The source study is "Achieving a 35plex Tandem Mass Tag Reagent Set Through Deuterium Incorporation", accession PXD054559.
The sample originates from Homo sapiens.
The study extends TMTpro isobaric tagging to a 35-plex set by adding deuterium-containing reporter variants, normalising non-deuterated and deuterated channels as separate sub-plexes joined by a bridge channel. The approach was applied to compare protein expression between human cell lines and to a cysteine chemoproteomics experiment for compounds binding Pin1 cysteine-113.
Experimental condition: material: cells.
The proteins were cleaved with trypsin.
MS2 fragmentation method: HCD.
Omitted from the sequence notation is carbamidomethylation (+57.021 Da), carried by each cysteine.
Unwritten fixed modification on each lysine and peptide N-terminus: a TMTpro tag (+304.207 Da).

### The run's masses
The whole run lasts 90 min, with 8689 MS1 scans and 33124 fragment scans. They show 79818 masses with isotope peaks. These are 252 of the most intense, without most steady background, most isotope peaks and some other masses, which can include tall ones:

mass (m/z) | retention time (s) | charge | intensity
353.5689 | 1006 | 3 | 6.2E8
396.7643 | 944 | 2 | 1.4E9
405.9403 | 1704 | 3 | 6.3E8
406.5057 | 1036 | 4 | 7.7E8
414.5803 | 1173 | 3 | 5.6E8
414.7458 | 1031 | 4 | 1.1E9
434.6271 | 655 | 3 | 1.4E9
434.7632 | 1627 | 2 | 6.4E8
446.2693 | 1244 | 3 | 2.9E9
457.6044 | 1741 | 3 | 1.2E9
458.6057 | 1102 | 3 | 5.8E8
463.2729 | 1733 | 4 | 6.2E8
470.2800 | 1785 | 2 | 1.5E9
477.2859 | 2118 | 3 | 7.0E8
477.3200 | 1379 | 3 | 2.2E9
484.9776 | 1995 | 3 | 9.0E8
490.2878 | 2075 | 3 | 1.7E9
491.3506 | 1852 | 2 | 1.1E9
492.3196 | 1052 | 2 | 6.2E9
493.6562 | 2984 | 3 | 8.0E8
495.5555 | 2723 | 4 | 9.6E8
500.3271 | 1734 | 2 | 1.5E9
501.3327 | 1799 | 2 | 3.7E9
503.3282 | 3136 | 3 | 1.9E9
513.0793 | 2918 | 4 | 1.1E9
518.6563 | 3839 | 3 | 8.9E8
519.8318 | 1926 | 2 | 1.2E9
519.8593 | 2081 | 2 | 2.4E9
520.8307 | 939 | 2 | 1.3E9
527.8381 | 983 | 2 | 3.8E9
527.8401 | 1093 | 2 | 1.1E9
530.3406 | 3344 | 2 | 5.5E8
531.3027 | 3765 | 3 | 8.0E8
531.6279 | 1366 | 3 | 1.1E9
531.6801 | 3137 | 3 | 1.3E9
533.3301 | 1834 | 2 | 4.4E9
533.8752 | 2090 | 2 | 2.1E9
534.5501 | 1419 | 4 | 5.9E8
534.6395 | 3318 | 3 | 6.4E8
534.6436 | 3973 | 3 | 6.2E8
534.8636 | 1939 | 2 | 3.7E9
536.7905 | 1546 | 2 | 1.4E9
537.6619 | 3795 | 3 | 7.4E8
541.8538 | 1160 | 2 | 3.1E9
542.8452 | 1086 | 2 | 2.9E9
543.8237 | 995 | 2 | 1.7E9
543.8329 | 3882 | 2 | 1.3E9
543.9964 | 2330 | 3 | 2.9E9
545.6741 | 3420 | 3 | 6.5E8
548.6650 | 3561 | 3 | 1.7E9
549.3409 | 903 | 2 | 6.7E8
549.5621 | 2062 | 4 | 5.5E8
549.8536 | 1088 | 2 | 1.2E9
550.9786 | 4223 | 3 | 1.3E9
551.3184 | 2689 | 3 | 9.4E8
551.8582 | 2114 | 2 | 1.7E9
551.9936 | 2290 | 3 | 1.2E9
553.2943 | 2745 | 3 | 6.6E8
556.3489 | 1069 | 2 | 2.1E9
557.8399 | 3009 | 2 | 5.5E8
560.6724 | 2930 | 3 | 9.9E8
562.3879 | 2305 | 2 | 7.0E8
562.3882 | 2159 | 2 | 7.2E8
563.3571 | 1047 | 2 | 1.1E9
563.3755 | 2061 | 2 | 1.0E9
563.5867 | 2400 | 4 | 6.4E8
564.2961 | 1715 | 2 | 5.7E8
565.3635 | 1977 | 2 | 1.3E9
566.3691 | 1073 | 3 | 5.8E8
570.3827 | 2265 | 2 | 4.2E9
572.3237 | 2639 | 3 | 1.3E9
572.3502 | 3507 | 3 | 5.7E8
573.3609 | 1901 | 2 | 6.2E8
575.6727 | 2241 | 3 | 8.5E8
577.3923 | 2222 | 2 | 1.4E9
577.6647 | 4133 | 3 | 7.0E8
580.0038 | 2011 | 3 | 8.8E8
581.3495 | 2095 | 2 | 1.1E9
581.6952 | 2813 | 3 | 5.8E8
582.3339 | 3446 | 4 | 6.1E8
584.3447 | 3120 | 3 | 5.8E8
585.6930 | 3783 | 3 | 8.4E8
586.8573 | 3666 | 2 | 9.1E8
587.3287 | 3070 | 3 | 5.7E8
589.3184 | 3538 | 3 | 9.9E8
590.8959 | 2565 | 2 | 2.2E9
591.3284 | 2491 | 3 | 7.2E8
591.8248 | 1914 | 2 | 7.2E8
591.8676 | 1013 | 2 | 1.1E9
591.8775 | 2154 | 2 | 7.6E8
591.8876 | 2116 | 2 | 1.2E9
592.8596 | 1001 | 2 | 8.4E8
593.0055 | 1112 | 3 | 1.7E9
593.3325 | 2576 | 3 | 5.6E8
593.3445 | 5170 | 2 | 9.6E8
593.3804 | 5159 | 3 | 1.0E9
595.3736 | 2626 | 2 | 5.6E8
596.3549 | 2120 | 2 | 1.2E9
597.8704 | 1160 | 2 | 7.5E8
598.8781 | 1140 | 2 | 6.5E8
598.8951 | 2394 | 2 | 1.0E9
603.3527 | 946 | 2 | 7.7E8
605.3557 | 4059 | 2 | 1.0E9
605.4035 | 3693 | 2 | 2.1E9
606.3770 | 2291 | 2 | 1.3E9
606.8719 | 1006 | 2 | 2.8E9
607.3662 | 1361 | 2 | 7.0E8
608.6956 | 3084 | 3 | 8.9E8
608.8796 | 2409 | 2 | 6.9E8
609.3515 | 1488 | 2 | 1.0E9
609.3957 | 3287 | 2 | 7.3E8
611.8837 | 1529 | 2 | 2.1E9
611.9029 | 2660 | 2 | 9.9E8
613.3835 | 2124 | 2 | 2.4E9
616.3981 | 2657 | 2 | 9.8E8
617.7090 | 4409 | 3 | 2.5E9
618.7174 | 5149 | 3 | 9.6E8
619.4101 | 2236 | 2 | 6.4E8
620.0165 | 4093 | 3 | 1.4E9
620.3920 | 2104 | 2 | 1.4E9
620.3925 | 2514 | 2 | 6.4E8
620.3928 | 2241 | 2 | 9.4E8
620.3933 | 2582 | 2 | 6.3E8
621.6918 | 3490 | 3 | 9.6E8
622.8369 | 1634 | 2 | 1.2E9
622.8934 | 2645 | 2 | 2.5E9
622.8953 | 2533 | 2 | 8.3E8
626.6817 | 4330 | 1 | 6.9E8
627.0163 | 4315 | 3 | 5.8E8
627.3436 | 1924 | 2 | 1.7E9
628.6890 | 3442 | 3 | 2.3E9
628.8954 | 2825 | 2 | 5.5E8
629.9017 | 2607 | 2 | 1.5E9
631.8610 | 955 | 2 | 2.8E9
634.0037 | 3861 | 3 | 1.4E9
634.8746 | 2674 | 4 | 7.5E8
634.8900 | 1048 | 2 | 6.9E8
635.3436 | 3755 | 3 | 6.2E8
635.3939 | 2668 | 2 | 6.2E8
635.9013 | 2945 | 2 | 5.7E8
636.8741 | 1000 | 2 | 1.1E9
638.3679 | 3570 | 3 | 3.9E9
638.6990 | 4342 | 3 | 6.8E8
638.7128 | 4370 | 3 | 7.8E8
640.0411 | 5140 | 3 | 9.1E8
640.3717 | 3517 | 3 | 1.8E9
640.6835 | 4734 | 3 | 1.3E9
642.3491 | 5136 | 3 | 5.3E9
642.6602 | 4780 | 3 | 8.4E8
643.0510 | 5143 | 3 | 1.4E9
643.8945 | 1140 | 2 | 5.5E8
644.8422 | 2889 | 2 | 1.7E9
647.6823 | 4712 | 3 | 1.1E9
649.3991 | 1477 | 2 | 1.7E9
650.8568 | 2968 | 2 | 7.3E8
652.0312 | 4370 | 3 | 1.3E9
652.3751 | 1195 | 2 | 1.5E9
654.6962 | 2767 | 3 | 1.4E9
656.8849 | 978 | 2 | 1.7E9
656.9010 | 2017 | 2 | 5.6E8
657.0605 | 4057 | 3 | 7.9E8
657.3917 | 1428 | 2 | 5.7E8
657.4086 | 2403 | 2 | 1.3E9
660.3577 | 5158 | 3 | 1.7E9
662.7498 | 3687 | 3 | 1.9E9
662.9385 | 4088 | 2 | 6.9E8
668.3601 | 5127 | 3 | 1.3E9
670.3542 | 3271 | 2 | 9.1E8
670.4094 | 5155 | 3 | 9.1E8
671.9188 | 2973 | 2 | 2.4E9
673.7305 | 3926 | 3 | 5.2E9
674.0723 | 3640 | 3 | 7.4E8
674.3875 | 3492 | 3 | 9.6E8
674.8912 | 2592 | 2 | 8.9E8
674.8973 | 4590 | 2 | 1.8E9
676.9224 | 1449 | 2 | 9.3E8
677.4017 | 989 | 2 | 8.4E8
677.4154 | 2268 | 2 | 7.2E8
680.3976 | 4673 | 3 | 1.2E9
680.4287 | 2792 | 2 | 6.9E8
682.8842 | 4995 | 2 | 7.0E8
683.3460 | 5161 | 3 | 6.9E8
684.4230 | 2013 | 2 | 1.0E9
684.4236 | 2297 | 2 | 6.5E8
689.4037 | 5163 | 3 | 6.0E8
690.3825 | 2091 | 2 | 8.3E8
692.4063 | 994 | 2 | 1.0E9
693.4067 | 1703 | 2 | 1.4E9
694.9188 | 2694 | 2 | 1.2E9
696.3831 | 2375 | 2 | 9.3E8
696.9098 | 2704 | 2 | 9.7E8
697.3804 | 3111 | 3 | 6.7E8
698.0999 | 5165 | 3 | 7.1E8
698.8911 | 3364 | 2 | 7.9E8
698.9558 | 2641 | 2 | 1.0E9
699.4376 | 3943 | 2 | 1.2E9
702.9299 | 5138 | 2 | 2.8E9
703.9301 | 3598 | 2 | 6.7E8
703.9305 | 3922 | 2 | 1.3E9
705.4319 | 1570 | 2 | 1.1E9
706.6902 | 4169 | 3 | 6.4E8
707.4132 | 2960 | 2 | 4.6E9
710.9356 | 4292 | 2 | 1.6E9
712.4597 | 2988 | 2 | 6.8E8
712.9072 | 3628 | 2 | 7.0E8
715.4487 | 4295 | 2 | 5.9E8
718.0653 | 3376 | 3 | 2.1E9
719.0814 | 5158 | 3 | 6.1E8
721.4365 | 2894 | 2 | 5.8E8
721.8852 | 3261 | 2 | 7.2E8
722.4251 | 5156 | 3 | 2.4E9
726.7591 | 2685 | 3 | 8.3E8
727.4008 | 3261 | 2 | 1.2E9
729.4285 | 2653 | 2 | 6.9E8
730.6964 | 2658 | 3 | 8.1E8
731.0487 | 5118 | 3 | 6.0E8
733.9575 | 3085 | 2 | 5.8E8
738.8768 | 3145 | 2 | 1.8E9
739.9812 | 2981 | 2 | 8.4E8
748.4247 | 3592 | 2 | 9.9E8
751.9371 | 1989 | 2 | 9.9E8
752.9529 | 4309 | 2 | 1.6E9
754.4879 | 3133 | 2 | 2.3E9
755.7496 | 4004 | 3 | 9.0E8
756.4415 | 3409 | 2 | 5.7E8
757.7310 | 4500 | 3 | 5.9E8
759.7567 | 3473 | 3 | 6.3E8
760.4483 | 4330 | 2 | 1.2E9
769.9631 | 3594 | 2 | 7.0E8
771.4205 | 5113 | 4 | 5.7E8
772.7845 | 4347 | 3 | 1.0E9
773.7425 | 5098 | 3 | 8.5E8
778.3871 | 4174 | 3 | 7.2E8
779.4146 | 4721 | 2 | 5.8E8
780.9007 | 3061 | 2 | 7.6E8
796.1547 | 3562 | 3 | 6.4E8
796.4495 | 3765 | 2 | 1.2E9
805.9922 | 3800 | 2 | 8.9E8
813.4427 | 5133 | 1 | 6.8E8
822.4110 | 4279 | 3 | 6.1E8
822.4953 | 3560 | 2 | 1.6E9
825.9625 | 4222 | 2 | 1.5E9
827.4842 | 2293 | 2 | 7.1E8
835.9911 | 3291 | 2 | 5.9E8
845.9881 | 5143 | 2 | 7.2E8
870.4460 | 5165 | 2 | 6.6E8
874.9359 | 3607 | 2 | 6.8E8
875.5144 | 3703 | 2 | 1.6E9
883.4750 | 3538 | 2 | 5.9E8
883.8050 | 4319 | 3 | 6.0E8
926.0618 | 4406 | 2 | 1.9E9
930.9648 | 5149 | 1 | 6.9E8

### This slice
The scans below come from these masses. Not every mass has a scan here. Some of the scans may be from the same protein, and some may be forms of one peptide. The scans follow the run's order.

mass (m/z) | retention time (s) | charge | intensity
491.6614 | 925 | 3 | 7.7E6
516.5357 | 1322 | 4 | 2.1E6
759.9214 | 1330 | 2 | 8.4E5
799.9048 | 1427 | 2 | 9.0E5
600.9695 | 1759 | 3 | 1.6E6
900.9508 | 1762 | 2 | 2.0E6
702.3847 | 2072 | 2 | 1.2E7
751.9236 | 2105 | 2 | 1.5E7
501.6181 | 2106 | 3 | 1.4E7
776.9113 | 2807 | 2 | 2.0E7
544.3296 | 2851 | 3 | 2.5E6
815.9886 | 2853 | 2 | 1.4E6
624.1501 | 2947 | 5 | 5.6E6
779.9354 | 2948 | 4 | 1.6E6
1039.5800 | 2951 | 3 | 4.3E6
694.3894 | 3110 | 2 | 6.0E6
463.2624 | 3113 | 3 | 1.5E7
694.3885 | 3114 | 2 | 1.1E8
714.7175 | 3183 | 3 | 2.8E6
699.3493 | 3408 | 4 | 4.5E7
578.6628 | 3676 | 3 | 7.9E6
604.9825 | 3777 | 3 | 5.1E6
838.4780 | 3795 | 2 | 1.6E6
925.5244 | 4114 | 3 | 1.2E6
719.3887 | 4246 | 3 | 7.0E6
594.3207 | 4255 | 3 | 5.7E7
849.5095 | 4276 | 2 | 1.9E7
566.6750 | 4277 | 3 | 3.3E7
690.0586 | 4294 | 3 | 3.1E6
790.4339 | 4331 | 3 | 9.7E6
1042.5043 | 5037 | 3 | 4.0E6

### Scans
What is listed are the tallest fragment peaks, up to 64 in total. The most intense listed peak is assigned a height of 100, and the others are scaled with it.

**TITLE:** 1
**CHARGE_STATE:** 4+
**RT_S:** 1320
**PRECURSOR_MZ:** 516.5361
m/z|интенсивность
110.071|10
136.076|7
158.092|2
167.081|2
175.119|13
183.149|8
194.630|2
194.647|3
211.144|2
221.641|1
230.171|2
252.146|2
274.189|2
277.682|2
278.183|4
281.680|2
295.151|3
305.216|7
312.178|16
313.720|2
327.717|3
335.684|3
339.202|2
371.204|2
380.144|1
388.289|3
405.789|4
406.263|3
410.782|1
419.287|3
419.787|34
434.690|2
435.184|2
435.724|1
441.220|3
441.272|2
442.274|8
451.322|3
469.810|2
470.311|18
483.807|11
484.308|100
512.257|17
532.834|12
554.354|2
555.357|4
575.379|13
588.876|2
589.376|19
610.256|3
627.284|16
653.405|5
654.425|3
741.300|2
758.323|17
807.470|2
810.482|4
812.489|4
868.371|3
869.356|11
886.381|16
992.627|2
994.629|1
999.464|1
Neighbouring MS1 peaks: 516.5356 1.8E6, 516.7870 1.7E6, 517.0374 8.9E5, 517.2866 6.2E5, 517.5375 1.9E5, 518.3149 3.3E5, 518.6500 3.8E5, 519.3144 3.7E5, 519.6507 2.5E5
Peptide call: TKEPIQMDAEHR
Confidence: high, 99%
Source protein: HAUS augmin-like complex subunit 6 (HAUS6, Q7Z4H7)
Marked peaks: {"110.071": "immonium H", "158.092": "y1-NH3", "175.119": "y1", "183.149": "int PI-CO", "211.144": "int PI", "295.151": "y2-NH3", "305.216": "cleaved tag", "312.178": "y2", "339.202": "int PIQ", "406.263": "b1", "410.782": "b2-H2O++", "419.787": "b2++", "434.690": "y7-H2O++", "435.184": "y7-NH3++", "441.220": "y3", "484.308": "b3++", "512.257": "y4", "532.834": "b4++", "589.376": "b5++", "610.256": "y5-NH3", "627.284": "y5", "653.405": "b6++", "741.300": "y6-NH3", "758.323": "y6", "868.371": "y7-H2O", "869.356": "y7-NH3", "886.381": "y7", "999.464": "y8"}

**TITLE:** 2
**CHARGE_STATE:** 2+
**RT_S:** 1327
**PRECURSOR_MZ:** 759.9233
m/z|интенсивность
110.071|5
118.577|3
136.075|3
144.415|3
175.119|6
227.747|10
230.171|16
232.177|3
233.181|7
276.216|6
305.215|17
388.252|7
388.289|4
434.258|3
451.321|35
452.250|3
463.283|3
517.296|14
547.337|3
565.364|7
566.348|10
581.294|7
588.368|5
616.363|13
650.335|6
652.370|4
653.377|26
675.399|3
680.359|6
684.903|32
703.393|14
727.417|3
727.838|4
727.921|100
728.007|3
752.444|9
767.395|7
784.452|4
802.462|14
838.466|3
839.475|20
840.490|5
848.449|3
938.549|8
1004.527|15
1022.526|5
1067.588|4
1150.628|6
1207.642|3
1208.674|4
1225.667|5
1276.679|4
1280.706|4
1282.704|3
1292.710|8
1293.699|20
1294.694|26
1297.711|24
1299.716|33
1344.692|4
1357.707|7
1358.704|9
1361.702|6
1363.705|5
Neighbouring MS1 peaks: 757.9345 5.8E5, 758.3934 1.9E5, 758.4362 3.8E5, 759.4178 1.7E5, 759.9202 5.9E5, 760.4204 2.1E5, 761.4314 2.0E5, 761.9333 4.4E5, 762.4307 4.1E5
Peptide call: M(+15.99)EVSVSDK
Confidence: high, 99%
Source protein: N-acylneuraminate cytidylyltransferase (CMAS, Q8NFW8)
Marked peaks: {"305.215": "cleaved tag", "451.321": "y1", "452.250": "b1", "517.296": "b2-CH4SO", "566.348": "y2", "581.294": "b2", "616.363": "b3-CH4SO", "652.370": "a3", "653.377": "y3", "680.359": "b3", "703.393": "b4-CH4SO", "727.921": "prec-CH4SO++", "752.444": "y4", "767.395": "b4", "802.462": "b5-CH4SO", "839.475": "y5", "848.449": "b5-H2O", "938.549": "y6", "1004.527": "b7-CH4SO", "1067.588": "y7"}

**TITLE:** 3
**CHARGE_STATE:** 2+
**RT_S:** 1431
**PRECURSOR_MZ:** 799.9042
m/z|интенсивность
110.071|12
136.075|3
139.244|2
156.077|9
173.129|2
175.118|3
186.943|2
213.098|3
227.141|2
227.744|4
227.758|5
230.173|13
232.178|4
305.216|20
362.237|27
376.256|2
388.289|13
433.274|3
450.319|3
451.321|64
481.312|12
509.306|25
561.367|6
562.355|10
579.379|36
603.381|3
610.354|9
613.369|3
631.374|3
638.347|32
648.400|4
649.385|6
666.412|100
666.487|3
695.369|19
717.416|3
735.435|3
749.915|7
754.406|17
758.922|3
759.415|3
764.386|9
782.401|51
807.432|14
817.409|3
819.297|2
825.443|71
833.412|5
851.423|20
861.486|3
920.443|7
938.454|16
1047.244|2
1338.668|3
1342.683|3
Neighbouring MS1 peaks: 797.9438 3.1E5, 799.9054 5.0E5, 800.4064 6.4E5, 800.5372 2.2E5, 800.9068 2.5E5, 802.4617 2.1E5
Peptide call: unassigned

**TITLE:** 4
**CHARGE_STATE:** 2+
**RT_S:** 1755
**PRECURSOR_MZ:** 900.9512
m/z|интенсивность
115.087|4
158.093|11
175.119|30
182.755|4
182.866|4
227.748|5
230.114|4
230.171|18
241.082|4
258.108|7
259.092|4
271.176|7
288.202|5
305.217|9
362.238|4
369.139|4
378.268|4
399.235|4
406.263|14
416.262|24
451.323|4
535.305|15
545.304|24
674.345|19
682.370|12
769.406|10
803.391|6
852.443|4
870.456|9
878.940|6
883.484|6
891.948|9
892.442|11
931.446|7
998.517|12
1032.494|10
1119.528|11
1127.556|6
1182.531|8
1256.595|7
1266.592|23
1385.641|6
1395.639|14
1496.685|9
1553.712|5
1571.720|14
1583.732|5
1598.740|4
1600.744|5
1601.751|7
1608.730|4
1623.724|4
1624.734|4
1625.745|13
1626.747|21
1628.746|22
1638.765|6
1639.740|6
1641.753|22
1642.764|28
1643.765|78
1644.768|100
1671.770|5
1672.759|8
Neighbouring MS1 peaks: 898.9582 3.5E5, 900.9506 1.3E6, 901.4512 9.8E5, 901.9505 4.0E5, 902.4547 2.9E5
Peptide call: TEFSTQEEEQLR
Confidence: high, 99%
Source protein: Phytanoyl-CoA dioxygenase domain-containing protein 1 (PHYHD1, Q5SRE7)
Marked peaks: {"158.093": "y1-NH3", "175.119": "y1", "230.114": "int TQ", "241.082": "int EE-H2O", "258.108": "int QE", "259.092": "int EE", "271.176": "y2-NH3", "288.202": "y2", "305.217": "cleaved tag", "378.268": "a1", "399.235": "y3-NH3", "406.263": "b1", "416.262": "y3", "535.305": "b2", "545.304": "y4", "674.345": "y5", "682.370": "b3", "769.406": "b4", "803.391": "y6", "852.443": "b5-H2O", "870.456": "b5", "891.948": "prec-H2O++", "892.442": "prec-NH3++", "931.446": "y7", "998.517": "b6", "1032.494": "y8", "1119.528": "y9", "1127.556": "b7", "1256.595": "b8", "1266.592": "y10", "1385.641": "b9", "1395.639": "y11", "1496.685": "b10-NH3"}

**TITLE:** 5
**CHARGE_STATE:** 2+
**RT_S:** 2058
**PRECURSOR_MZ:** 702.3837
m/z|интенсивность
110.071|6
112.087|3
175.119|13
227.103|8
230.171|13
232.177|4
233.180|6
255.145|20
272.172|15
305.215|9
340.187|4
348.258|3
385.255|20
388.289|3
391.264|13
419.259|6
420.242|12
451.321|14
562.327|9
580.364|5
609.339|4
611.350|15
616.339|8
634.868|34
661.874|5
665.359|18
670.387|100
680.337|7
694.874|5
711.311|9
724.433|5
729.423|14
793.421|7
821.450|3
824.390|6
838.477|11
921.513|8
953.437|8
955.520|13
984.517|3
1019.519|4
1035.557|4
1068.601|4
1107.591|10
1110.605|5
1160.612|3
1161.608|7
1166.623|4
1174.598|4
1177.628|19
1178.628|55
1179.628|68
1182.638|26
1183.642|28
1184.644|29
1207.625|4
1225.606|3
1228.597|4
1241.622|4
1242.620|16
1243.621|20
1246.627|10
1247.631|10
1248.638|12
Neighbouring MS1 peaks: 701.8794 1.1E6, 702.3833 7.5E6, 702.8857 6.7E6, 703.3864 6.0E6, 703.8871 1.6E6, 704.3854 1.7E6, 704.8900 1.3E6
Peptide call: NM(+15.99)NLPEIPR
Confidence: high, 99%
Source protein: AP-3 complex subunit sigma-1 (AP3S1, Q92572)
Marked peaks: {"112.087": "immonium R-NH3", "175.119": "y1", "255.145": "y2-NH3", "272.172": "y2", "305.215": "cleaved tag", "385.255": "y3", "391.264": "a1", "419.259": "b1", "611.350": "y5", "616.339": "b3-CH4SO", "670.387": "prec-CH4SO++", "680.337": "b3", "724.433": "y6", "729.423": "b4-CH4SO", "793.421": "b4", "821.450": "y7-NH3", "838.477": "y7", "921.513": "y8-CH4SO", "955.520": "b6-CH4SO", "1019.519": "b6", "1068.601": "b7-CH4SO"}

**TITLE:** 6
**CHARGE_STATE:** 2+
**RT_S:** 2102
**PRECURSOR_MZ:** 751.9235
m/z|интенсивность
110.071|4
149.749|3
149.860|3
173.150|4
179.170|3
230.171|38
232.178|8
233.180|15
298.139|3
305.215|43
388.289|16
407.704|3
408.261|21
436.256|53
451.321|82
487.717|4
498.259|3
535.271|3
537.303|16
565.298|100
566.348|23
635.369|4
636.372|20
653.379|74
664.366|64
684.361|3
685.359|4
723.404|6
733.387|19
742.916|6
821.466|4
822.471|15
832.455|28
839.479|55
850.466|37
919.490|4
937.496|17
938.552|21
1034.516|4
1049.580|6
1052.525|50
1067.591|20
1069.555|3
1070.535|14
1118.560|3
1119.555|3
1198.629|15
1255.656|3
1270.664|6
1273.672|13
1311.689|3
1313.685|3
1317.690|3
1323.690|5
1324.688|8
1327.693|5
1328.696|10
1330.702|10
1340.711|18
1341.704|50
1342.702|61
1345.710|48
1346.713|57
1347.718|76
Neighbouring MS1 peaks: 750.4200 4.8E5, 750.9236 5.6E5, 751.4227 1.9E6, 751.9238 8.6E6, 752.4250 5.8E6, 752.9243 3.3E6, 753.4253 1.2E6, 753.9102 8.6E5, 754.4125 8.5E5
Against scan 2, the neutral mass is about 16.00 Da lighter. The peaks in common include that scan's y1, y2, y3, y5, y6 and y7. Moved by the same mass: scan 2's b1 to 436.256, b2 to 565.298, b3 to 664.366.
Peptide call: MEVSVSDK
Confidence: high, 99%
Source protein: N-acylneuraminate cytidylyltransferase (CMAS, Q8NFW8)
Marked peaks: {"305.215": "cleaved tag", "408.261": "a1", "436.256": "b1", "451.321": "y1", "537.303": "a2", "565.298": "b2", "566.348": "y2", "635.369": "y3-H2O", "636.372": "a3", "653.379": "y3", "664.366": "b3", "733.387": "b4-H2O", "742.916": "prec-H2O++", "821.466": "y5-H2O", "822.471": "a5", "832.455": "b5-H2O", "839.479": "y5", "850.466": "b5", "919.490": "b6-H2O", "937.496": "b6", "938.552": "y6", "1034.516": "b7-H2O", "1049.580": "y7-H2O", "1052.525": "b7", "1067.591": "y7"}

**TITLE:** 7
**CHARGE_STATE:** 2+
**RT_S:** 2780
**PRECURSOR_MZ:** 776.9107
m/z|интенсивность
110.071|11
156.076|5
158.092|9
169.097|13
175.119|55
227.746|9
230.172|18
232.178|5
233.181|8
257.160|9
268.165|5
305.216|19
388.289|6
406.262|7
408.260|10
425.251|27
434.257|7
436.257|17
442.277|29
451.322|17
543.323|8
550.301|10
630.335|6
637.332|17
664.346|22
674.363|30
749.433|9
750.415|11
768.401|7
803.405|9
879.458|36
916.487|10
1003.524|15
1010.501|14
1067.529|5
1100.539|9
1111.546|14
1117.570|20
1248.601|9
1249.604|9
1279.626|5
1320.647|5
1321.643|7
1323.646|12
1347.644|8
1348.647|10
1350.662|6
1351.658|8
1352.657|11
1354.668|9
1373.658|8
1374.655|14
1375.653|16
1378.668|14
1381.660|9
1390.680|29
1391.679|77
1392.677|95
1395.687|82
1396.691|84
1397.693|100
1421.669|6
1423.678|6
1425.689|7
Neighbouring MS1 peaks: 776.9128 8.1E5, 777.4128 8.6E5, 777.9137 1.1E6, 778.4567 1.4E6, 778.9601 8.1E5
Peptide call: MNSLEMTPAVR
Confidence: high, 99%
Source protein: Heme oxygenase 1 (HMOX1, P09601)
Marked peaks: {"158.092": "y1-NH3", "175.119": "y1", "257.160": "y2-NH3", "268.165": "int PAV", "305.216": "cleaved tag", "408.260": "a1", "425.251": "y4-NH3", "436.257": "b1", "442.277": "y4", "543.323": "y5", "550.301": "b2", "637.332": "b3", "674.363": "y6", "750.415": "b4", "768.401": "prec-NH3++", "803.405": "y7", "879.458": "b5", "916.487": "y8", "1003.524": "y9", "1010.501": "b6", "1100.539": "y10-NH3", "1111.546": "b7", "1117.570": "y10", "1279.626": "b9"}

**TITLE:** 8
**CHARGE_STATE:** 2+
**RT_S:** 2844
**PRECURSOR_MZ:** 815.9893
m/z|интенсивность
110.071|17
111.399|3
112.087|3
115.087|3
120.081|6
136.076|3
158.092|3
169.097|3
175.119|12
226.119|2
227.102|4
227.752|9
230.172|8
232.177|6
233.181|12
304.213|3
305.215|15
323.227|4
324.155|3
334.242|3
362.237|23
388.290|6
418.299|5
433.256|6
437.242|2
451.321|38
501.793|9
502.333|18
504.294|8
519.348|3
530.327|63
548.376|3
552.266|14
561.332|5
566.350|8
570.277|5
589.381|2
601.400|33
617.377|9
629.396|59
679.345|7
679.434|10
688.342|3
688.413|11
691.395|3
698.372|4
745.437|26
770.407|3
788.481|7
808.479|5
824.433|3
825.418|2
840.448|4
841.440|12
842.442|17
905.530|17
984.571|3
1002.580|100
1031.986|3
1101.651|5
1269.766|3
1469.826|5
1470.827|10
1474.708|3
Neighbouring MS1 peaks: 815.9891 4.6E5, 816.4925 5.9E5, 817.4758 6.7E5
Peptide call: GPAVPPELDK
Confidence: high, 99%
Source protein: Protein sprouty homolog 4 (SPRY4, Q9C004)
Marked peaks: {"169.097": "int PA", "227.102": "int PE", "305.215": "cleaved tag", "324.155": "int PPE", "334.242": "a1", "362.237": "b1", "437.242": "int PPEL", "451.321": "y1", "501.793": "y6++", "502.333": "a3", "530.327": "b3", "552.266": "int PPELD", "566.350": "y2", "601.400": "a4", "629.396": "b4", "679.434": "y3", "808.479": "y4", "905.530": "y5", "984.571": "y6-H2O", "1002.580": "y6", "1101.651": "y7"}

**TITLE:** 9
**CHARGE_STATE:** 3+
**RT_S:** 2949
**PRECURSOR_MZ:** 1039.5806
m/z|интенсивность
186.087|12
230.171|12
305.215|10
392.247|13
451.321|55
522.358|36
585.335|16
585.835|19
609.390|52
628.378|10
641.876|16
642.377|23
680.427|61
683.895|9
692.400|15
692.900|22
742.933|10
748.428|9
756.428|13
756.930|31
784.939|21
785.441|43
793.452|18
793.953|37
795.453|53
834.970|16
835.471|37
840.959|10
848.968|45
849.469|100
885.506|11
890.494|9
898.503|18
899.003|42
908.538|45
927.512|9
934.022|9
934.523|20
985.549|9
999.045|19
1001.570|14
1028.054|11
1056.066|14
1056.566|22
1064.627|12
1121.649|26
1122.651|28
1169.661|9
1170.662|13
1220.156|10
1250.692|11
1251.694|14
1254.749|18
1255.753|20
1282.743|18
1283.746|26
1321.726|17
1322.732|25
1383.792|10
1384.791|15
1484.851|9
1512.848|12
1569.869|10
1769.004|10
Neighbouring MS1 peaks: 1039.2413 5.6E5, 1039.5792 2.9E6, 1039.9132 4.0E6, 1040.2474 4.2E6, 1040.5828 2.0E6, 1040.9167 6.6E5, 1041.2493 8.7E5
Peptide call: SPRPTSAPAITQGQVAEGGVLDASAK
Confidence: high, 99%
Source protein: Protein 4.1 (EPB41, P11171)
Marked peaks: {"186.087": "int QG", "305.215": "cleaved tag", "392.247": "b1", "451.321": "y1", "522.358": "y2", "585.335": "b9++", "585.835": "b9++ M+1", "609.390": "y3", "628.378": "b3-NH3", "641.876": "b10++", "642.377": "b10++ M+1", "680.427": "y4", "692.400": "b11++", "692.900": "b11++ M+1", "756.428": "b12++", "784.939": "b13++", "795.453": "y5", "848.968": "b14++", "898.503": "b15++", "908.538": "y6", "934.022": "b16++", "934.523": "b16++ M+1", "1001.570": "b7", "1064.627": "y8", "1121.649": "y9", "1122.651": "y9 M+1", "1169.661": "b9", "1170.662": "b9 M+1", "1250.692": "y10", "1251.694": "y10 M+1", "1254.749": "a10", "1255.753": "a10 M+1", "1282.743": "b10", "1283.746": "b10 M+1", "1321.726": "y11", "1322.732": "y11 M+1", "1383.792": "b11", "1384.791": "b11 M+1"}

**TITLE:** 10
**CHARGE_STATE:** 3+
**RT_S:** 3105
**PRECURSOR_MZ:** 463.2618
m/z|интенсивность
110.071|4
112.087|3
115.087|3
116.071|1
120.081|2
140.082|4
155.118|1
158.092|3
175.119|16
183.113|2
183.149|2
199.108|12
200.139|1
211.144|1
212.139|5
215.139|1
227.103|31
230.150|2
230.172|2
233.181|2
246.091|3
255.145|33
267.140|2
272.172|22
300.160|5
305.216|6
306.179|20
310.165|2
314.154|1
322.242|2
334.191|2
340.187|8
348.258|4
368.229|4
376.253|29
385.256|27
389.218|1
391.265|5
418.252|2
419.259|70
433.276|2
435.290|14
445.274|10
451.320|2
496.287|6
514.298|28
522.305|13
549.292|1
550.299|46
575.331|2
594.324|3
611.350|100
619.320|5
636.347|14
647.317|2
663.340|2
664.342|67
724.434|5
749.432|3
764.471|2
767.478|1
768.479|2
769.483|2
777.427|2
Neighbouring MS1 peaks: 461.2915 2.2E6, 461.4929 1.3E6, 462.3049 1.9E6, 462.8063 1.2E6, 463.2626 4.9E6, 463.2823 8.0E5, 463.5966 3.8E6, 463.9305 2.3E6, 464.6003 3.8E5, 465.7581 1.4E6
Relative to scan 5, the neutral mass is about 15.99 Da lighter. Shared peaks include that scan's b1, y1, y2, y3, y5 and y6. Shifted by that mass: that scan's b3 to 664.342, b4 to 777.427.
Peptide call: NMNLPEIPR
Confidence: high, 99%
Source protein: AP-3 complex subunit sigma-1 (AP3S1, Q92572)
Marked peaks: {"112.087": "immonium R-NH3", "158.092": "y1-NH3", "175.119": "y1", "183.149": "int LP-CO", "199.108": "int PE-CO", "211.144": "int LP", "227.103": "int PE", "246.091": "int MN", "255.145": "y2-NH3", "272.172": "y2", "305.216": "cleaved tag", "306.179": "y5++", "340.187": "int LPE", "368.229": "y3-NH3", "385.256": "y3", "391.265": "a1", "419.259": "b1", "496.287": "y4-H2O", "514.298": "y4", "522.305": "a2", "550.299": "b2", "594.324": "y5-NH3", "611.350": "y5", "636.347": "a3", "647.317": "b3-NH3", "664.342": "b3", "724.434": "y6", "749.432": "a4", "777.427": "b4"}

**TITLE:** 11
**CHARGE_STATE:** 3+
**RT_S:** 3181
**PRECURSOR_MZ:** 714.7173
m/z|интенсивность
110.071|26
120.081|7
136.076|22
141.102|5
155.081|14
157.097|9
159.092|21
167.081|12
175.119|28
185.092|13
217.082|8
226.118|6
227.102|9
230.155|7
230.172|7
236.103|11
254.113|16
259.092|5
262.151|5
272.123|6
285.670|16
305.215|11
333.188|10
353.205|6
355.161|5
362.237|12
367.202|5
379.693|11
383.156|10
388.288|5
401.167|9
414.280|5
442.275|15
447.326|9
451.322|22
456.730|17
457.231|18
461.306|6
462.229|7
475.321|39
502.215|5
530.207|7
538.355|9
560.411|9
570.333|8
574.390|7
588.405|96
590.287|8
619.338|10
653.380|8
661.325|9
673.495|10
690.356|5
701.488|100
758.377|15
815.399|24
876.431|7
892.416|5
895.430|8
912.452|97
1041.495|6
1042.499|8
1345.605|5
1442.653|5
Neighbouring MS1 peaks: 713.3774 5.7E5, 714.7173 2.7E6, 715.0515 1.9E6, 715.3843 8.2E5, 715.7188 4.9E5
Peptide call: GLLLPSSEEPGPAQEASR
Confidence: high, 99%
Source protein: Separin (ESPL1, Q14674)
Marked peaks: {"155.081": "int PG", "157.097": "int PS-CO", "167.081": "int PS-H2O", "175.119": "y1", "185.092": "int PS", "217.082": "int SE", "226.118": "int GPA", "227.102": "int EP", "254.113": "int PSS-H2O", "259.092": "int EE", "262.151": "y2", "272.123": "int PSS", "305.215": "cleaved tag", "333.188": "y3", "362.237": "b1", "379.693": "y7++", "401.167": "int PSSE", "447.326": "a2", "456.730": "y9++", "457.231": "y9++ M+1", "462.229": "y4", "475.321": "b2", "530.207": "int PSSEE", "560.411": "a3", "588.405": "b3", "590.287": "y5", "661.325": "y6", "673.495": "a4", "701.488": "b4", "758.377": "y7", "815.399": "y8", "895.430": "y9-NH3", "912.452": "y9", "1041.495": "y10"}

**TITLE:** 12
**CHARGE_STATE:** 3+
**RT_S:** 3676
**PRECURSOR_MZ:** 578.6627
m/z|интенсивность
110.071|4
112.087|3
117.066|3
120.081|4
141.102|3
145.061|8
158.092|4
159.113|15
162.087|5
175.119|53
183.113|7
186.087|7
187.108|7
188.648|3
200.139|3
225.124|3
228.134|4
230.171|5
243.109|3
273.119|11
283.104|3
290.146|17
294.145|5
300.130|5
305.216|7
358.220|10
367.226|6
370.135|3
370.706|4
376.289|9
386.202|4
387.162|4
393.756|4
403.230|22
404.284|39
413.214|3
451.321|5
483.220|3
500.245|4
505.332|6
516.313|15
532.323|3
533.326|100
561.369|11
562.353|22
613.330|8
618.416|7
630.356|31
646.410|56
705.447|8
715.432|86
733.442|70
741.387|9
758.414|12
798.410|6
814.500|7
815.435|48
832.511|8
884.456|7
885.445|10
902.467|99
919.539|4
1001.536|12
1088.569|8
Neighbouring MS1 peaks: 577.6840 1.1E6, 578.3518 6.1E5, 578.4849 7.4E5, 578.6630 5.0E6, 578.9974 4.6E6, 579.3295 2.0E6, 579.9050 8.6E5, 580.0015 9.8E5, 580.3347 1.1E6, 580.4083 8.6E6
Peptide call: VELSVSGQNLLDR
Confidence: high, 99%
Source protein: Copine-2 (CPNE2, Q96FN4)
Marked peaks: {"112.087": "immonium R-NH3", "117.066": "int SG-CO", "145.061": "int SG", "158.092": "y1-NH3", "159.113": "int SV-CO", "175.119": "y1", "186.087": "int GQ", "187.108": "int SV", "200.139": "int NL-CO", "228.134": "int NL", "243.109": "int QN", "273.119": "y2-NH3", "290.146": "y2", "300.130": "int GQN", "305.216": "cleaved tag", "370.706": "y6-H2O++", "376.289": "a1", "386.202": "y3-NH3", "387.162": "int SGQN", "403.230": "y3", "404.284": "b1", "413.214": "int GQNL", "505.332": "a2", "516.313": "y4", "533.326": "b2", "613.330": "y5-NH3", "618.416": "a3", "630.356": "y5", "646.410": "b3", "705.447": "a4", "715.432": "b4-H2O", "733.442": "b4", "741.387": "y6-NH3", "758.414": "y6", "798.410": "y7-NH3", "814.500": "b5-H2O", "815.435": "y7", "832.511": "b5", "884.456": "y8-H2O", "885.445": "y8-NH3", "902.467": "y8", "919.539": "b6", "1001.536": "y9", "1088.569": "y10"}

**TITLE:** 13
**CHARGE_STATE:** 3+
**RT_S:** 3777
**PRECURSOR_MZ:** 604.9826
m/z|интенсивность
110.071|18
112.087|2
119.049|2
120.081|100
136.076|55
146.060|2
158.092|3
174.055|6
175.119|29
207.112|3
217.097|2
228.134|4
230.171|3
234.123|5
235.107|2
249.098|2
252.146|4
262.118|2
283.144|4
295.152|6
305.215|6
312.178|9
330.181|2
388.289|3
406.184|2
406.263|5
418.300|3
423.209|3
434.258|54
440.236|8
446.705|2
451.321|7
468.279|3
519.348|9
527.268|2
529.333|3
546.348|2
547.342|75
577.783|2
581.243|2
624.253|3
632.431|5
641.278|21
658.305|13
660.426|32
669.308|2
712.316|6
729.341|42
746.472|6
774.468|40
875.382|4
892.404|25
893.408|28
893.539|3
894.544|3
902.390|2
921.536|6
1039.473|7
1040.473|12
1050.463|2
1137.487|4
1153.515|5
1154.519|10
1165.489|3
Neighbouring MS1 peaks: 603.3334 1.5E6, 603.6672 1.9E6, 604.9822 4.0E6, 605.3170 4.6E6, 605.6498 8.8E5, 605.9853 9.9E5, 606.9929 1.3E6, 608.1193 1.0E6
Peptide call: ELLNFYAW(+31.99)QHR
Confidence: fairly high, 90%
Source protein: Ribosomal RNA-processing protein 7 homolog A (RRP7A, Q9Y3A4)
Marked peaks: {"110.071": "immonium H", "112.087": "immonium R-NH3", "120.081": "immonium F", "136.076": "immonium Y", "158.092": "y1-NH3", "175.119": "y1", "207.112": "int YA-CO", "228.134": "int LN", "234.123": "int NF-CO", "235.107": "int YA", "262.118": "int NF", "295.152": "y2-NH3", "305.215": "cleaved tag", "312.178": "y2", "406.263": "a1", "423.209": "y3-NH3", "434.258": "b1", "440.236": "y3", "446.705": "y6++", "519.348": "a2", "529.333": "b2-H2O", "547.342": "b2", "632.431": "a3", "641.278": "y4-NH3", "658.305": "y4", "660.426": "b3", "712.316": "y5-NH3", "729.341": "y5", "746.472": "a4", "774.468": "b4", "875.382": "y6-NH3", "892.404": "y6", "893.408": "y6 M+1", "893.539": "a5", "894.544": "a5 M+1", "921.536": "b5", "1039.473": "y7", "1153.515": "y8"}

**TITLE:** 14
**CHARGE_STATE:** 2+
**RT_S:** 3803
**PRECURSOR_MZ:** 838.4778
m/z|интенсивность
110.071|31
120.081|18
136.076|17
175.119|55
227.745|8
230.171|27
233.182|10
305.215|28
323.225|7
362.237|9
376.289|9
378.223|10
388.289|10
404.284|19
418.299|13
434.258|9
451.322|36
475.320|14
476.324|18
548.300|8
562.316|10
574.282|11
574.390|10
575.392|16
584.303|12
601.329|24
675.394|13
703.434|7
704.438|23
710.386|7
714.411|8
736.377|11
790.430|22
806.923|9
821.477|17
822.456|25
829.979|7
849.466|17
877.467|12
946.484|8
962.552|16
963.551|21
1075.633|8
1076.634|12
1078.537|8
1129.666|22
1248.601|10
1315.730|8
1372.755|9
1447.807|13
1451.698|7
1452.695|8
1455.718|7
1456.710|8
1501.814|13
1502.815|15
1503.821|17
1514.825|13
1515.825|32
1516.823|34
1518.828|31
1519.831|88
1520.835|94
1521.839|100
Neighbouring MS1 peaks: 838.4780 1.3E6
Peptide call: GGETSLIIPSLER
Confidence: fairly high, 90%
Source protein: Centrosomal protein of 290 kDa (CEP290, O15078)
Marked peaks: {"175.119": "y1", "305.215": "cleaved tag", "362.237": "b1", "548.300": "b3", "584.303": "y5-NH3", "601.329": "y5", "714.411": "y6", "736.377": "b5", "829.979": "prec-NH3++", "849.466": "b6", "962.552": "b7", "1075.633": "b8"}

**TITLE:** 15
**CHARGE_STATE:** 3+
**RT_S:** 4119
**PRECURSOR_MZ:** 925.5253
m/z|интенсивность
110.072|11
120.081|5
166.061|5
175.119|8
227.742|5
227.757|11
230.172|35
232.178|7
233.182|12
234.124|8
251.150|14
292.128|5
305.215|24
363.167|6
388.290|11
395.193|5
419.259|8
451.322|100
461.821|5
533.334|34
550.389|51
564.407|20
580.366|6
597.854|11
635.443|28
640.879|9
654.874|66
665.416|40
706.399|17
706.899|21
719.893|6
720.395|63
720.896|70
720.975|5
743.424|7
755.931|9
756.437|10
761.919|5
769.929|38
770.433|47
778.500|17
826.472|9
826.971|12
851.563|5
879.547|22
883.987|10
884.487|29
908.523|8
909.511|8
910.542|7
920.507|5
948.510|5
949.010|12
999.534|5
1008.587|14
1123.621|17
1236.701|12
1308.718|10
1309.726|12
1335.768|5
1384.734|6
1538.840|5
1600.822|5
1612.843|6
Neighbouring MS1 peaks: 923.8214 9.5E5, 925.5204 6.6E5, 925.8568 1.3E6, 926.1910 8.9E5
Peptide call: NKVDENMVIDETLDVK
Confidence: high, 99%
Source protein: Amyloid beta precursor like protein 2 (APLP2, Q06481)
Marked peaks: {"305.215": "cleaved tag", "419.259": "b1", "451.322": "y1", "533.334": "b4++", "550.389": "y2", "597.854": "b5++", "654.874": "b6++", "665.416": "y3", "720.395": "b7++", "720.896": "b7++ M+1", "769.929": "b8++", "770.433": "b8++ M+1", "778.500": "y4", "826.472": "b9++", "826.971": "b9++ M+1", "851.563": "b2", "879.547": "y5", "883.987": "b10++", "948.510": "b11++", "1008.587": "y6", "1123.621": "y7", "1236.701": "y8", "1335.768": "y9", "1538.840": "b8"}

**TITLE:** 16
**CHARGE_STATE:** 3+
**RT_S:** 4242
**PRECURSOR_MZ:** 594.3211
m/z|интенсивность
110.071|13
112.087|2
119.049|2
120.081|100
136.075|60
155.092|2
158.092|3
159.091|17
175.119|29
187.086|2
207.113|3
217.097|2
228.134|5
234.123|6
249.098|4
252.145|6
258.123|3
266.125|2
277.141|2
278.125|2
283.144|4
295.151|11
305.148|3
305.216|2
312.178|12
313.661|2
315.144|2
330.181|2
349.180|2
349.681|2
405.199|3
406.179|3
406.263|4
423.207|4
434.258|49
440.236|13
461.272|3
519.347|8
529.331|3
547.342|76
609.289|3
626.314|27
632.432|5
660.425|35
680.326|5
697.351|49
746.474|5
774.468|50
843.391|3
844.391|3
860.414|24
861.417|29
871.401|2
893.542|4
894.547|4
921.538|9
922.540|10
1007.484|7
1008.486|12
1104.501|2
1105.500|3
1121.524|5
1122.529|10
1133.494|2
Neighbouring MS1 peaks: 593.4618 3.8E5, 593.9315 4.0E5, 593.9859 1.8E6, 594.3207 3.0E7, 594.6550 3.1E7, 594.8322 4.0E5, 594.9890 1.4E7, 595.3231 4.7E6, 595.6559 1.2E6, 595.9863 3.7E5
Relative to scan 13, this peptide measures about 31.98 Da lighter. Recurring here: scan 13's b1, b2, b3, b4, b5, y1, y2 and y3. Moved by the same mass: that scan's y4 to 626.314, y5 to 697.351, y6 to 860.414, y7 to 1007.484, y8 to 1121.524.
Peptide call: ELLNFYAWQHR
Confidence: high, 99%
Source protein: Ribosomal RNA-processing protein 7 homolog A (RRP7A, Q9Y3A4)
Marked peaks: {"110.071": "immonium H", "112.087": "immonium R-NH3", "120.081": "immonium F", "136.075": "immonium Y", "158.092": "y1-NH3", "159.091": "immonium W", "175.119": "y1", "228.134": "int LN", "258.123": "int AW", "266.125": "int QH", "295.151": "y2-NH3", "305.148": "y4-NH3++", "305.216": "cleaved tag", "312.178": "y2", "313.661": "y4++", "315.144": "int WQ", "349.180": "y5++", "406.263": "a1", "423.207": "y3-NH3", "434.258": "b1", "440.236": "y3", "519.347": "a2", "529.331": "b2-H2O", "547.342": "b2", "609.289": "y4-NH3", "626.314": "y4", "632.432": "a3", "660.425": "b3", "680.326": "y5-NH3", "697.351": "y5", "746.474": "a4", "774.468": "b4", "843.391": "y6-NH3", "860.414": "y6", "893.542": "a5", "894.547": "a5 M+1", "921.538": "b5", "922.540": "b5 M+1", "1007.484": "y7", "1104.501": "y8-NH3", "1121.524": "y8"}

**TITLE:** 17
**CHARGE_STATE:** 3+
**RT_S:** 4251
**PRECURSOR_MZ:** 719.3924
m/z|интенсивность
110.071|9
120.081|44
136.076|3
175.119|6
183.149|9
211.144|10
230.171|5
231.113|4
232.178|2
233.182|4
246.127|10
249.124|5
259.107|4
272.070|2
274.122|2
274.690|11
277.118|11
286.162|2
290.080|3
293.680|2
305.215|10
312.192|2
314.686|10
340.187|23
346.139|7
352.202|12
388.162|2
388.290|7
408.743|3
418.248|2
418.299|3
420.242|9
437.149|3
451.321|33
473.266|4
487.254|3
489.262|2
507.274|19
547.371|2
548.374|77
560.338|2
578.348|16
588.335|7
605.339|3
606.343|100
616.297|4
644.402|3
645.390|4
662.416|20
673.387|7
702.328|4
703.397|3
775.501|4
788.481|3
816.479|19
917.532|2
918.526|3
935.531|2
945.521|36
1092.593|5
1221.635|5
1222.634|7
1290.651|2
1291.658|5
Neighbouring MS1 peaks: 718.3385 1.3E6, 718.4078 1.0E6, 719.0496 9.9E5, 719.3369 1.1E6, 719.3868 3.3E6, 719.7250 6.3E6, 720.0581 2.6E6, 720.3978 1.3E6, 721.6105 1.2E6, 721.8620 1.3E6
Peptide call: DSVPLEFECINPK
Confidence: high, 99%
Source protein: Copine-2 (CPNE2, Q96FN4)
Marked peaks: {"120.081": "immonium F", "183.149": "int PL-CO", "211.144": "int PL", "246.127": "int CI-CO", "249.124": "int EF-CO", "259.107": "int EF-H2O", "272.070": "int EC-H2O", "274.122": "int CI", "274.690": "y2++", "277.118": "int EF", "290.080": "int EC", "305.215": "cleaved tag", "340.187": "int PLE", "388.162": "int CIN", "420.242": "b1", "437.149": "int FEC", "451.321": "y1", "487.254": "int PLEF", "489.262": "b2-H2O", "507.274": "b2", "548.374": "y2", "578.348": "a3", "588.335": "b3-H2O", "606.343": "b3", "616.297": "int PLEFE", "644.402": "y3-H2O", "645.390": "y3-NH3", "662.416": "y3", "703.397": "b4", "775.501": "y4", "788.481": "a5", "816.479": "b5", "917.532": "a6", "935.531": "y5", "945.521": "b6", "1092.593": "b7", "1221.635": "b8", "1222.634": "b8 M+1"}

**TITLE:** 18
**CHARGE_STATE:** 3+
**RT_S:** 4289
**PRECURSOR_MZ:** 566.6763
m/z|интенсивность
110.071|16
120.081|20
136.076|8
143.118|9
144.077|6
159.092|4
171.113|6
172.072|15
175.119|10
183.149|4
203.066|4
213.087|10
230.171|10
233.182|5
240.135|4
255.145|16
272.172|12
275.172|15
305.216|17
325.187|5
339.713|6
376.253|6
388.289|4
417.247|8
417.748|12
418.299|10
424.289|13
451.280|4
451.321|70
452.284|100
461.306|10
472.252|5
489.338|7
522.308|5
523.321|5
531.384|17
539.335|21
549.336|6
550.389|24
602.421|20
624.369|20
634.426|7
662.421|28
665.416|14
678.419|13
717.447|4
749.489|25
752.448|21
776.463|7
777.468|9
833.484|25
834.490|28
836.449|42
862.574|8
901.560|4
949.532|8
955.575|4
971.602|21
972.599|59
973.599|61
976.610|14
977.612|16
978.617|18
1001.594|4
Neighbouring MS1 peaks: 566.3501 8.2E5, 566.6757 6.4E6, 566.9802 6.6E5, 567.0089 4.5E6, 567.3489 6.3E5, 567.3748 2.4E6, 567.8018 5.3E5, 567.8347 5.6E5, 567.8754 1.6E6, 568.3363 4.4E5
Peptide call: FPINGLSDVK
Confidence: high, 99%
Source protein: Isoform 2 of Protein-associating with the carboxyl-terminal domain of ezrin (SCYL3, Q8IZE3-2) (or a close relative)
Marked peaks: {"120.081": "immonium F", "305.216": "cleaved tag", "325.187": "int PIN", "424.289": "a1", "451.321": "y1", "452.284": "b1", "549.336": "b2", "550.389": "y2", "634.426": "a3", "662.421": "b3", "665.416": "y3", "752.448": "y4", "776.463": "b4", "833.484": "b5"}

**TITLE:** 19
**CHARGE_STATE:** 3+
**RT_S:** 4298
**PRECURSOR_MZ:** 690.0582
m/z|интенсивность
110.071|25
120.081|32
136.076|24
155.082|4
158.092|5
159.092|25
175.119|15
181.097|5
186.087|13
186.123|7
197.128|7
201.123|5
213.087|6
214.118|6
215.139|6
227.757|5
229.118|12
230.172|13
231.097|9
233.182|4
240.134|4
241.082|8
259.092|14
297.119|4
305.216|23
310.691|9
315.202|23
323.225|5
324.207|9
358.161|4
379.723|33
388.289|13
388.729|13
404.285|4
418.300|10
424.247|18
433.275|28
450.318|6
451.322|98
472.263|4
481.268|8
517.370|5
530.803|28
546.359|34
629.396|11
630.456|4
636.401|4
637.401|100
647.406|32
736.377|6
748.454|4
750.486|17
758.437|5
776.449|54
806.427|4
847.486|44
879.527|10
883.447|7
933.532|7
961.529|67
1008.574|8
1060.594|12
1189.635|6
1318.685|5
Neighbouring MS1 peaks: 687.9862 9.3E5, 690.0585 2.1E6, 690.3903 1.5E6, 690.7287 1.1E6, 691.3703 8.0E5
Peptide call: QLTEANVEEIWK
Confidence: high, 99%
Source protein: DEP domain-containing protein 1B (DEPDC1B, Q8WUY9)
Marked peaks: {"158.092": "int AN-CO", "159.092": "immonium W", "186.087": "int AN", "186.123": "int NV-CO", "197.128": "int LT-H2O", "201.123": "int VE-CO", "213.087": "int TE-H2O", "214.118": "int NV", "215.139": "int LT", "229.118": "int VE", "231.097": "int TE", "241.082": "int EE-H2O", "259.092": "int EE", "305.216": "cleaved tag", "310.691": "y2-NH3++", "358.161": "int VEE", "433.275": "b1", "451.322": "y1", "546.359": "b2", "629.396": "b3-H2O", "637.401": "y2", "647.406": "b3", "748.454": "a4", "750.486": "y3", "758.437": "b4-H2O", "776.449": "b4", "847.486": "b5", "879.527": "y4", "933.532": "a6", "961.529": "b6", "1008.574": "y5", "1060.594": "b7", "1189.635": "b8", "1318.685": "b9"}

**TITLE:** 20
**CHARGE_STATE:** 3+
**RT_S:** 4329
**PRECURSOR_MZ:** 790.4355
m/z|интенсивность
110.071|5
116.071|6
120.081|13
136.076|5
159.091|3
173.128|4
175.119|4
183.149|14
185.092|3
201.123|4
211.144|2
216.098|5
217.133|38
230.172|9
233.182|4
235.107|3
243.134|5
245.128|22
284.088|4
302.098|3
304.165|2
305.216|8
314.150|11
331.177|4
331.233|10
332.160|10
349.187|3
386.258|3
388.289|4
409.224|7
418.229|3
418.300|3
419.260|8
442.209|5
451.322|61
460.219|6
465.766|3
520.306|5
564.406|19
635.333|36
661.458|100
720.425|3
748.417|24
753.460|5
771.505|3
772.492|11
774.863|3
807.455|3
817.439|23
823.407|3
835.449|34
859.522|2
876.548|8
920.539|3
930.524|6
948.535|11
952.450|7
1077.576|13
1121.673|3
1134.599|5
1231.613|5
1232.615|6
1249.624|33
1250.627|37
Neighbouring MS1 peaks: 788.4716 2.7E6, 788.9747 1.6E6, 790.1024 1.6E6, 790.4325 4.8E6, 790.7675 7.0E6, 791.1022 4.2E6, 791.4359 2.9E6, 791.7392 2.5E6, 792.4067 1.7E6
Peptide call: NTDLSLEGDPFSQPIK
Confidence: high, 99%
Source protein: Isoform 2 of Protein-associating with the carboxyl-terminal domain of ezrin (SCYL3, Q8IZE3-2)
Marked peaks: {"120.081": "immonium F", "173.128": "int LS-CO", "183.149": "int PI-CO", "201.123": "int LS", "211.144": "int PI", "216.098": "int SQ", "217.133": "int PF-CO", "235.107": "int FS", "243.134": "int LE", "245.128": "int PF", "284.088": "int EGD-H2O", "302.098": "int EGD", "305.216": "cleaved tag", "314.150": "int PFS-H2O", "331.233": "y3++", "332.160": "int PFS", "419.260": "b1", "451.322": "y1", "460.219": "int PFSQ", "520.306": "b2", "564.406": "y2", "635.333": "b3", "661.458": "y3", "720.425": "a4", "748.417": "b4", "771.505": "y4-H2O", "772.492": "y4-NH3", "807.455": "a5", "817.439": "b5-H2O", "835.449": "b5", "859.522": "y5-NH3", "876.548": "y5", "920.539": "a6", "930.524": "b6-H2O", "948.535": "b6", "1077.576": "b7", "1134.599": "b8", "1231.613": "b9-H2O", "1232.615": "b9-H2O M+1", "1249.624": "b9", "1250.627": "b9 M+1"}

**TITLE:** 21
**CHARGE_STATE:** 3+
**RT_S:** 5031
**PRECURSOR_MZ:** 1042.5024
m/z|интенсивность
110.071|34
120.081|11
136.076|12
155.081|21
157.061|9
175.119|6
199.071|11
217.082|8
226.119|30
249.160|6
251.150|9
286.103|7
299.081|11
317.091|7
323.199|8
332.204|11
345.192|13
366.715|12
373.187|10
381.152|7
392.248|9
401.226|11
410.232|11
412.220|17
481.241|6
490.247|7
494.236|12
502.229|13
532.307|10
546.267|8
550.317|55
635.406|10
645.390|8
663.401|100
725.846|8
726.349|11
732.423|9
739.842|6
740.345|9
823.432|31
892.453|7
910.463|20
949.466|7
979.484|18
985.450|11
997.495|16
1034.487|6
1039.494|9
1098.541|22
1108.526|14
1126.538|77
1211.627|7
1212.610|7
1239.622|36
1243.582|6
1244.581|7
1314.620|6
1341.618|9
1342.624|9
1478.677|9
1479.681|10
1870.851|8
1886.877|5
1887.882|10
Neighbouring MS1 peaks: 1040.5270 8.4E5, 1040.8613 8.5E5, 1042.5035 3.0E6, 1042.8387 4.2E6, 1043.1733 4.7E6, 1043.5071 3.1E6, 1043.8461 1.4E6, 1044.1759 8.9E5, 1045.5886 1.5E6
Peptide call: SGTICSSELPGAFEAAGFHLNEHLYN
Confidence: fairly high, 90%
Source protein: Calpain small subunit 1 (CAPNS1, P04632)
Marked peaks: {"110.071": "immonium H", "120.081": "immonium F", "136.076": "immonium Y", "155.081": "int PG", "199.071": "int SE-H2O", "217.082": "int SE", "226.119": "int PGA", "251.150": "int HL", "373.187": "int PGAF", "381.152": "int NEH", "392.248": "b1", "494.236": "int HLNE", "502.229": "int PGAFE", "532.307": "b3-H2O", "546.267": "y4", "550.317": "b3", "635.406": "a4", "645.390": "b4-H2O", "663.401": "b4", "823.432": "b5", "892.453": "b6-H2O", "910.463": "b6", "979.484": "b7-H2O", "997.495": "b7", "1039.494": "y8", "1098.541": "a8", "1108.526": "y20++", "1126.538": "b8", "1211.627": "a9", "1239.622": "b9", "1243.582": "y10", "1244.581": "y10 M+1", "1314.620": "y11", "1886.877": "y17", "1887.882": "y17 M+1"}

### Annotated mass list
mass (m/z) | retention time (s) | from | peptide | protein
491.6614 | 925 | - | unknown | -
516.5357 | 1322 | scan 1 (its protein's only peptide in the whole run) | TKEPIQMDAEHR | HAUS6 (rests on one peptide)
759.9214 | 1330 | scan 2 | M(+15.99)EVSVSDK | CMAS
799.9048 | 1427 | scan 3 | unknown | -
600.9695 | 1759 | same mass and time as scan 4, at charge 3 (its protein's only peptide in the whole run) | TEFSTQEEEQLR | PHYHD1 (rests on one peptide)
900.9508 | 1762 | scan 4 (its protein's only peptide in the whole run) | TEFSTQEEEQLR | PHYHD1 (rests on one peptide)
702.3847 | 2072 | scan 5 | NM(+15.99)NLPEIPR | AP3S1
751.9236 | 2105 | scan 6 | MEVSVSDK | CMAS
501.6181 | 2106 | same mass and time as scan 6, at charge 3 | MEVSVSDK | CMAS
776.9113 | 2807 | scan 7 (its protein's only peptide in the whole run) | MNSLEMTPAVR | HMOX1 (rests on one peptide)
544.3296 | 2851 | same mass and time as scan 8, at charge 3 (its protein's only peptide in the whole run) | GPAVPPELDK | SPRY4 (rests on one peptide)
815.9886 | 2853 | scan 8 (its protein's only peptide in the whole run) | GPAVPPELDK | SPRY4 (rests on one peptide)
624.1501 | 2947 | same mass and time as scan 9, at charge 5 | SPRPTSAPAITQGQVAEGGVLDASAK | EPB41
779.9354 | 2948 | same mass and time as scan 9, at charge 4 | SPRPTSAPAITQGQVAEGGVLDASAK | EPB41
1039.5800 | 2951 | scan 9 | SPRPTSAPAITQGQVAEGGVLDASAK | EPB41
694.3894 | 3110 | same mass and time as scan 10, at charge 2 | NMNLPEIPR | AP3S1
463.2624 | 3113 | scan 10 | NMNLPEIPR | AP3S1
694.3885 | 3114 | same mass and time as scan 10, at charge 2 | NMNLPEIPR | AP3S1
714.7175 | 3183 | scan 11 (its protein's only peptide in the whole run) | GLLLPSSEEPGPAQEASR | ESPL1 (rests on one peptide)
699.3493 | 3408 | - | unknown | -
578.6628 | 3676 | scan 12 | VELSVSGQNLLDR | CPNE2
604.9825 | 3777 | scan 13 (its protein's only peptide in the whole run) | ELLNFYAW(+31.99)QHR | RRP7A (rests on one peptide)
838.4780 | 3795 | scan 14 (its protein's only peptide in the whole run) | GGETSLIIPSLER | CEP290 (rests on one peptide)
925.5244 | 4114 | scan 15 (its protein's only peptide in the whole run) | NKVDENMVIDETLDVK | APLP2 (rests on one peptide)
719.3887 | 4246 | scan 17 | DSVPLEFECINPK | CPNE2
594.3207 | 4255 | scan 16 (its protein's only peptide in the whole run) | ELLNFYAWQHR | RRP7A (rests on one peptide)
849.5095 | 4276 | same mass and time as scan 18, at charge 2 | FPINGLSDVK | SCYL3 (or a close relative)
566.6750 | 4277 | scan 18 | FPINGLSDVK | SCYL3 (or a close relative)
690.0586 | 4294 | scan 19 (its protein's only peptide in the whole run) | QLTEANVEEIWK | DEPDC1B (rests on one peptide)
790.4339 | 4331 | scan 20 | NTDLSLEGDPFSQPIK | SCYL3
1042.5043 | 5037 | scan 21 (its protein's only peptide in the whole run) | SGTICSSELPGAFEAAGFHLNEHLYN | CAPNS1 (rests on one peptide)

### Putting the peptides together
- Scans 12 and 17: 2 peptides of Copine-2 (CPNE2, Q96FN4). These scans cover residues 26-38 and 257-269 of its 548 residues.
- Scans 18 and 20: 2 peptides of Isoform 2 of Protein-associating with the carboxyl-terminal domain of ezrin (SCYL3, Q8IZE3-2). These scans cover residues 431-456 of its 688 residues. 1 of the peptides could also come from a close relative.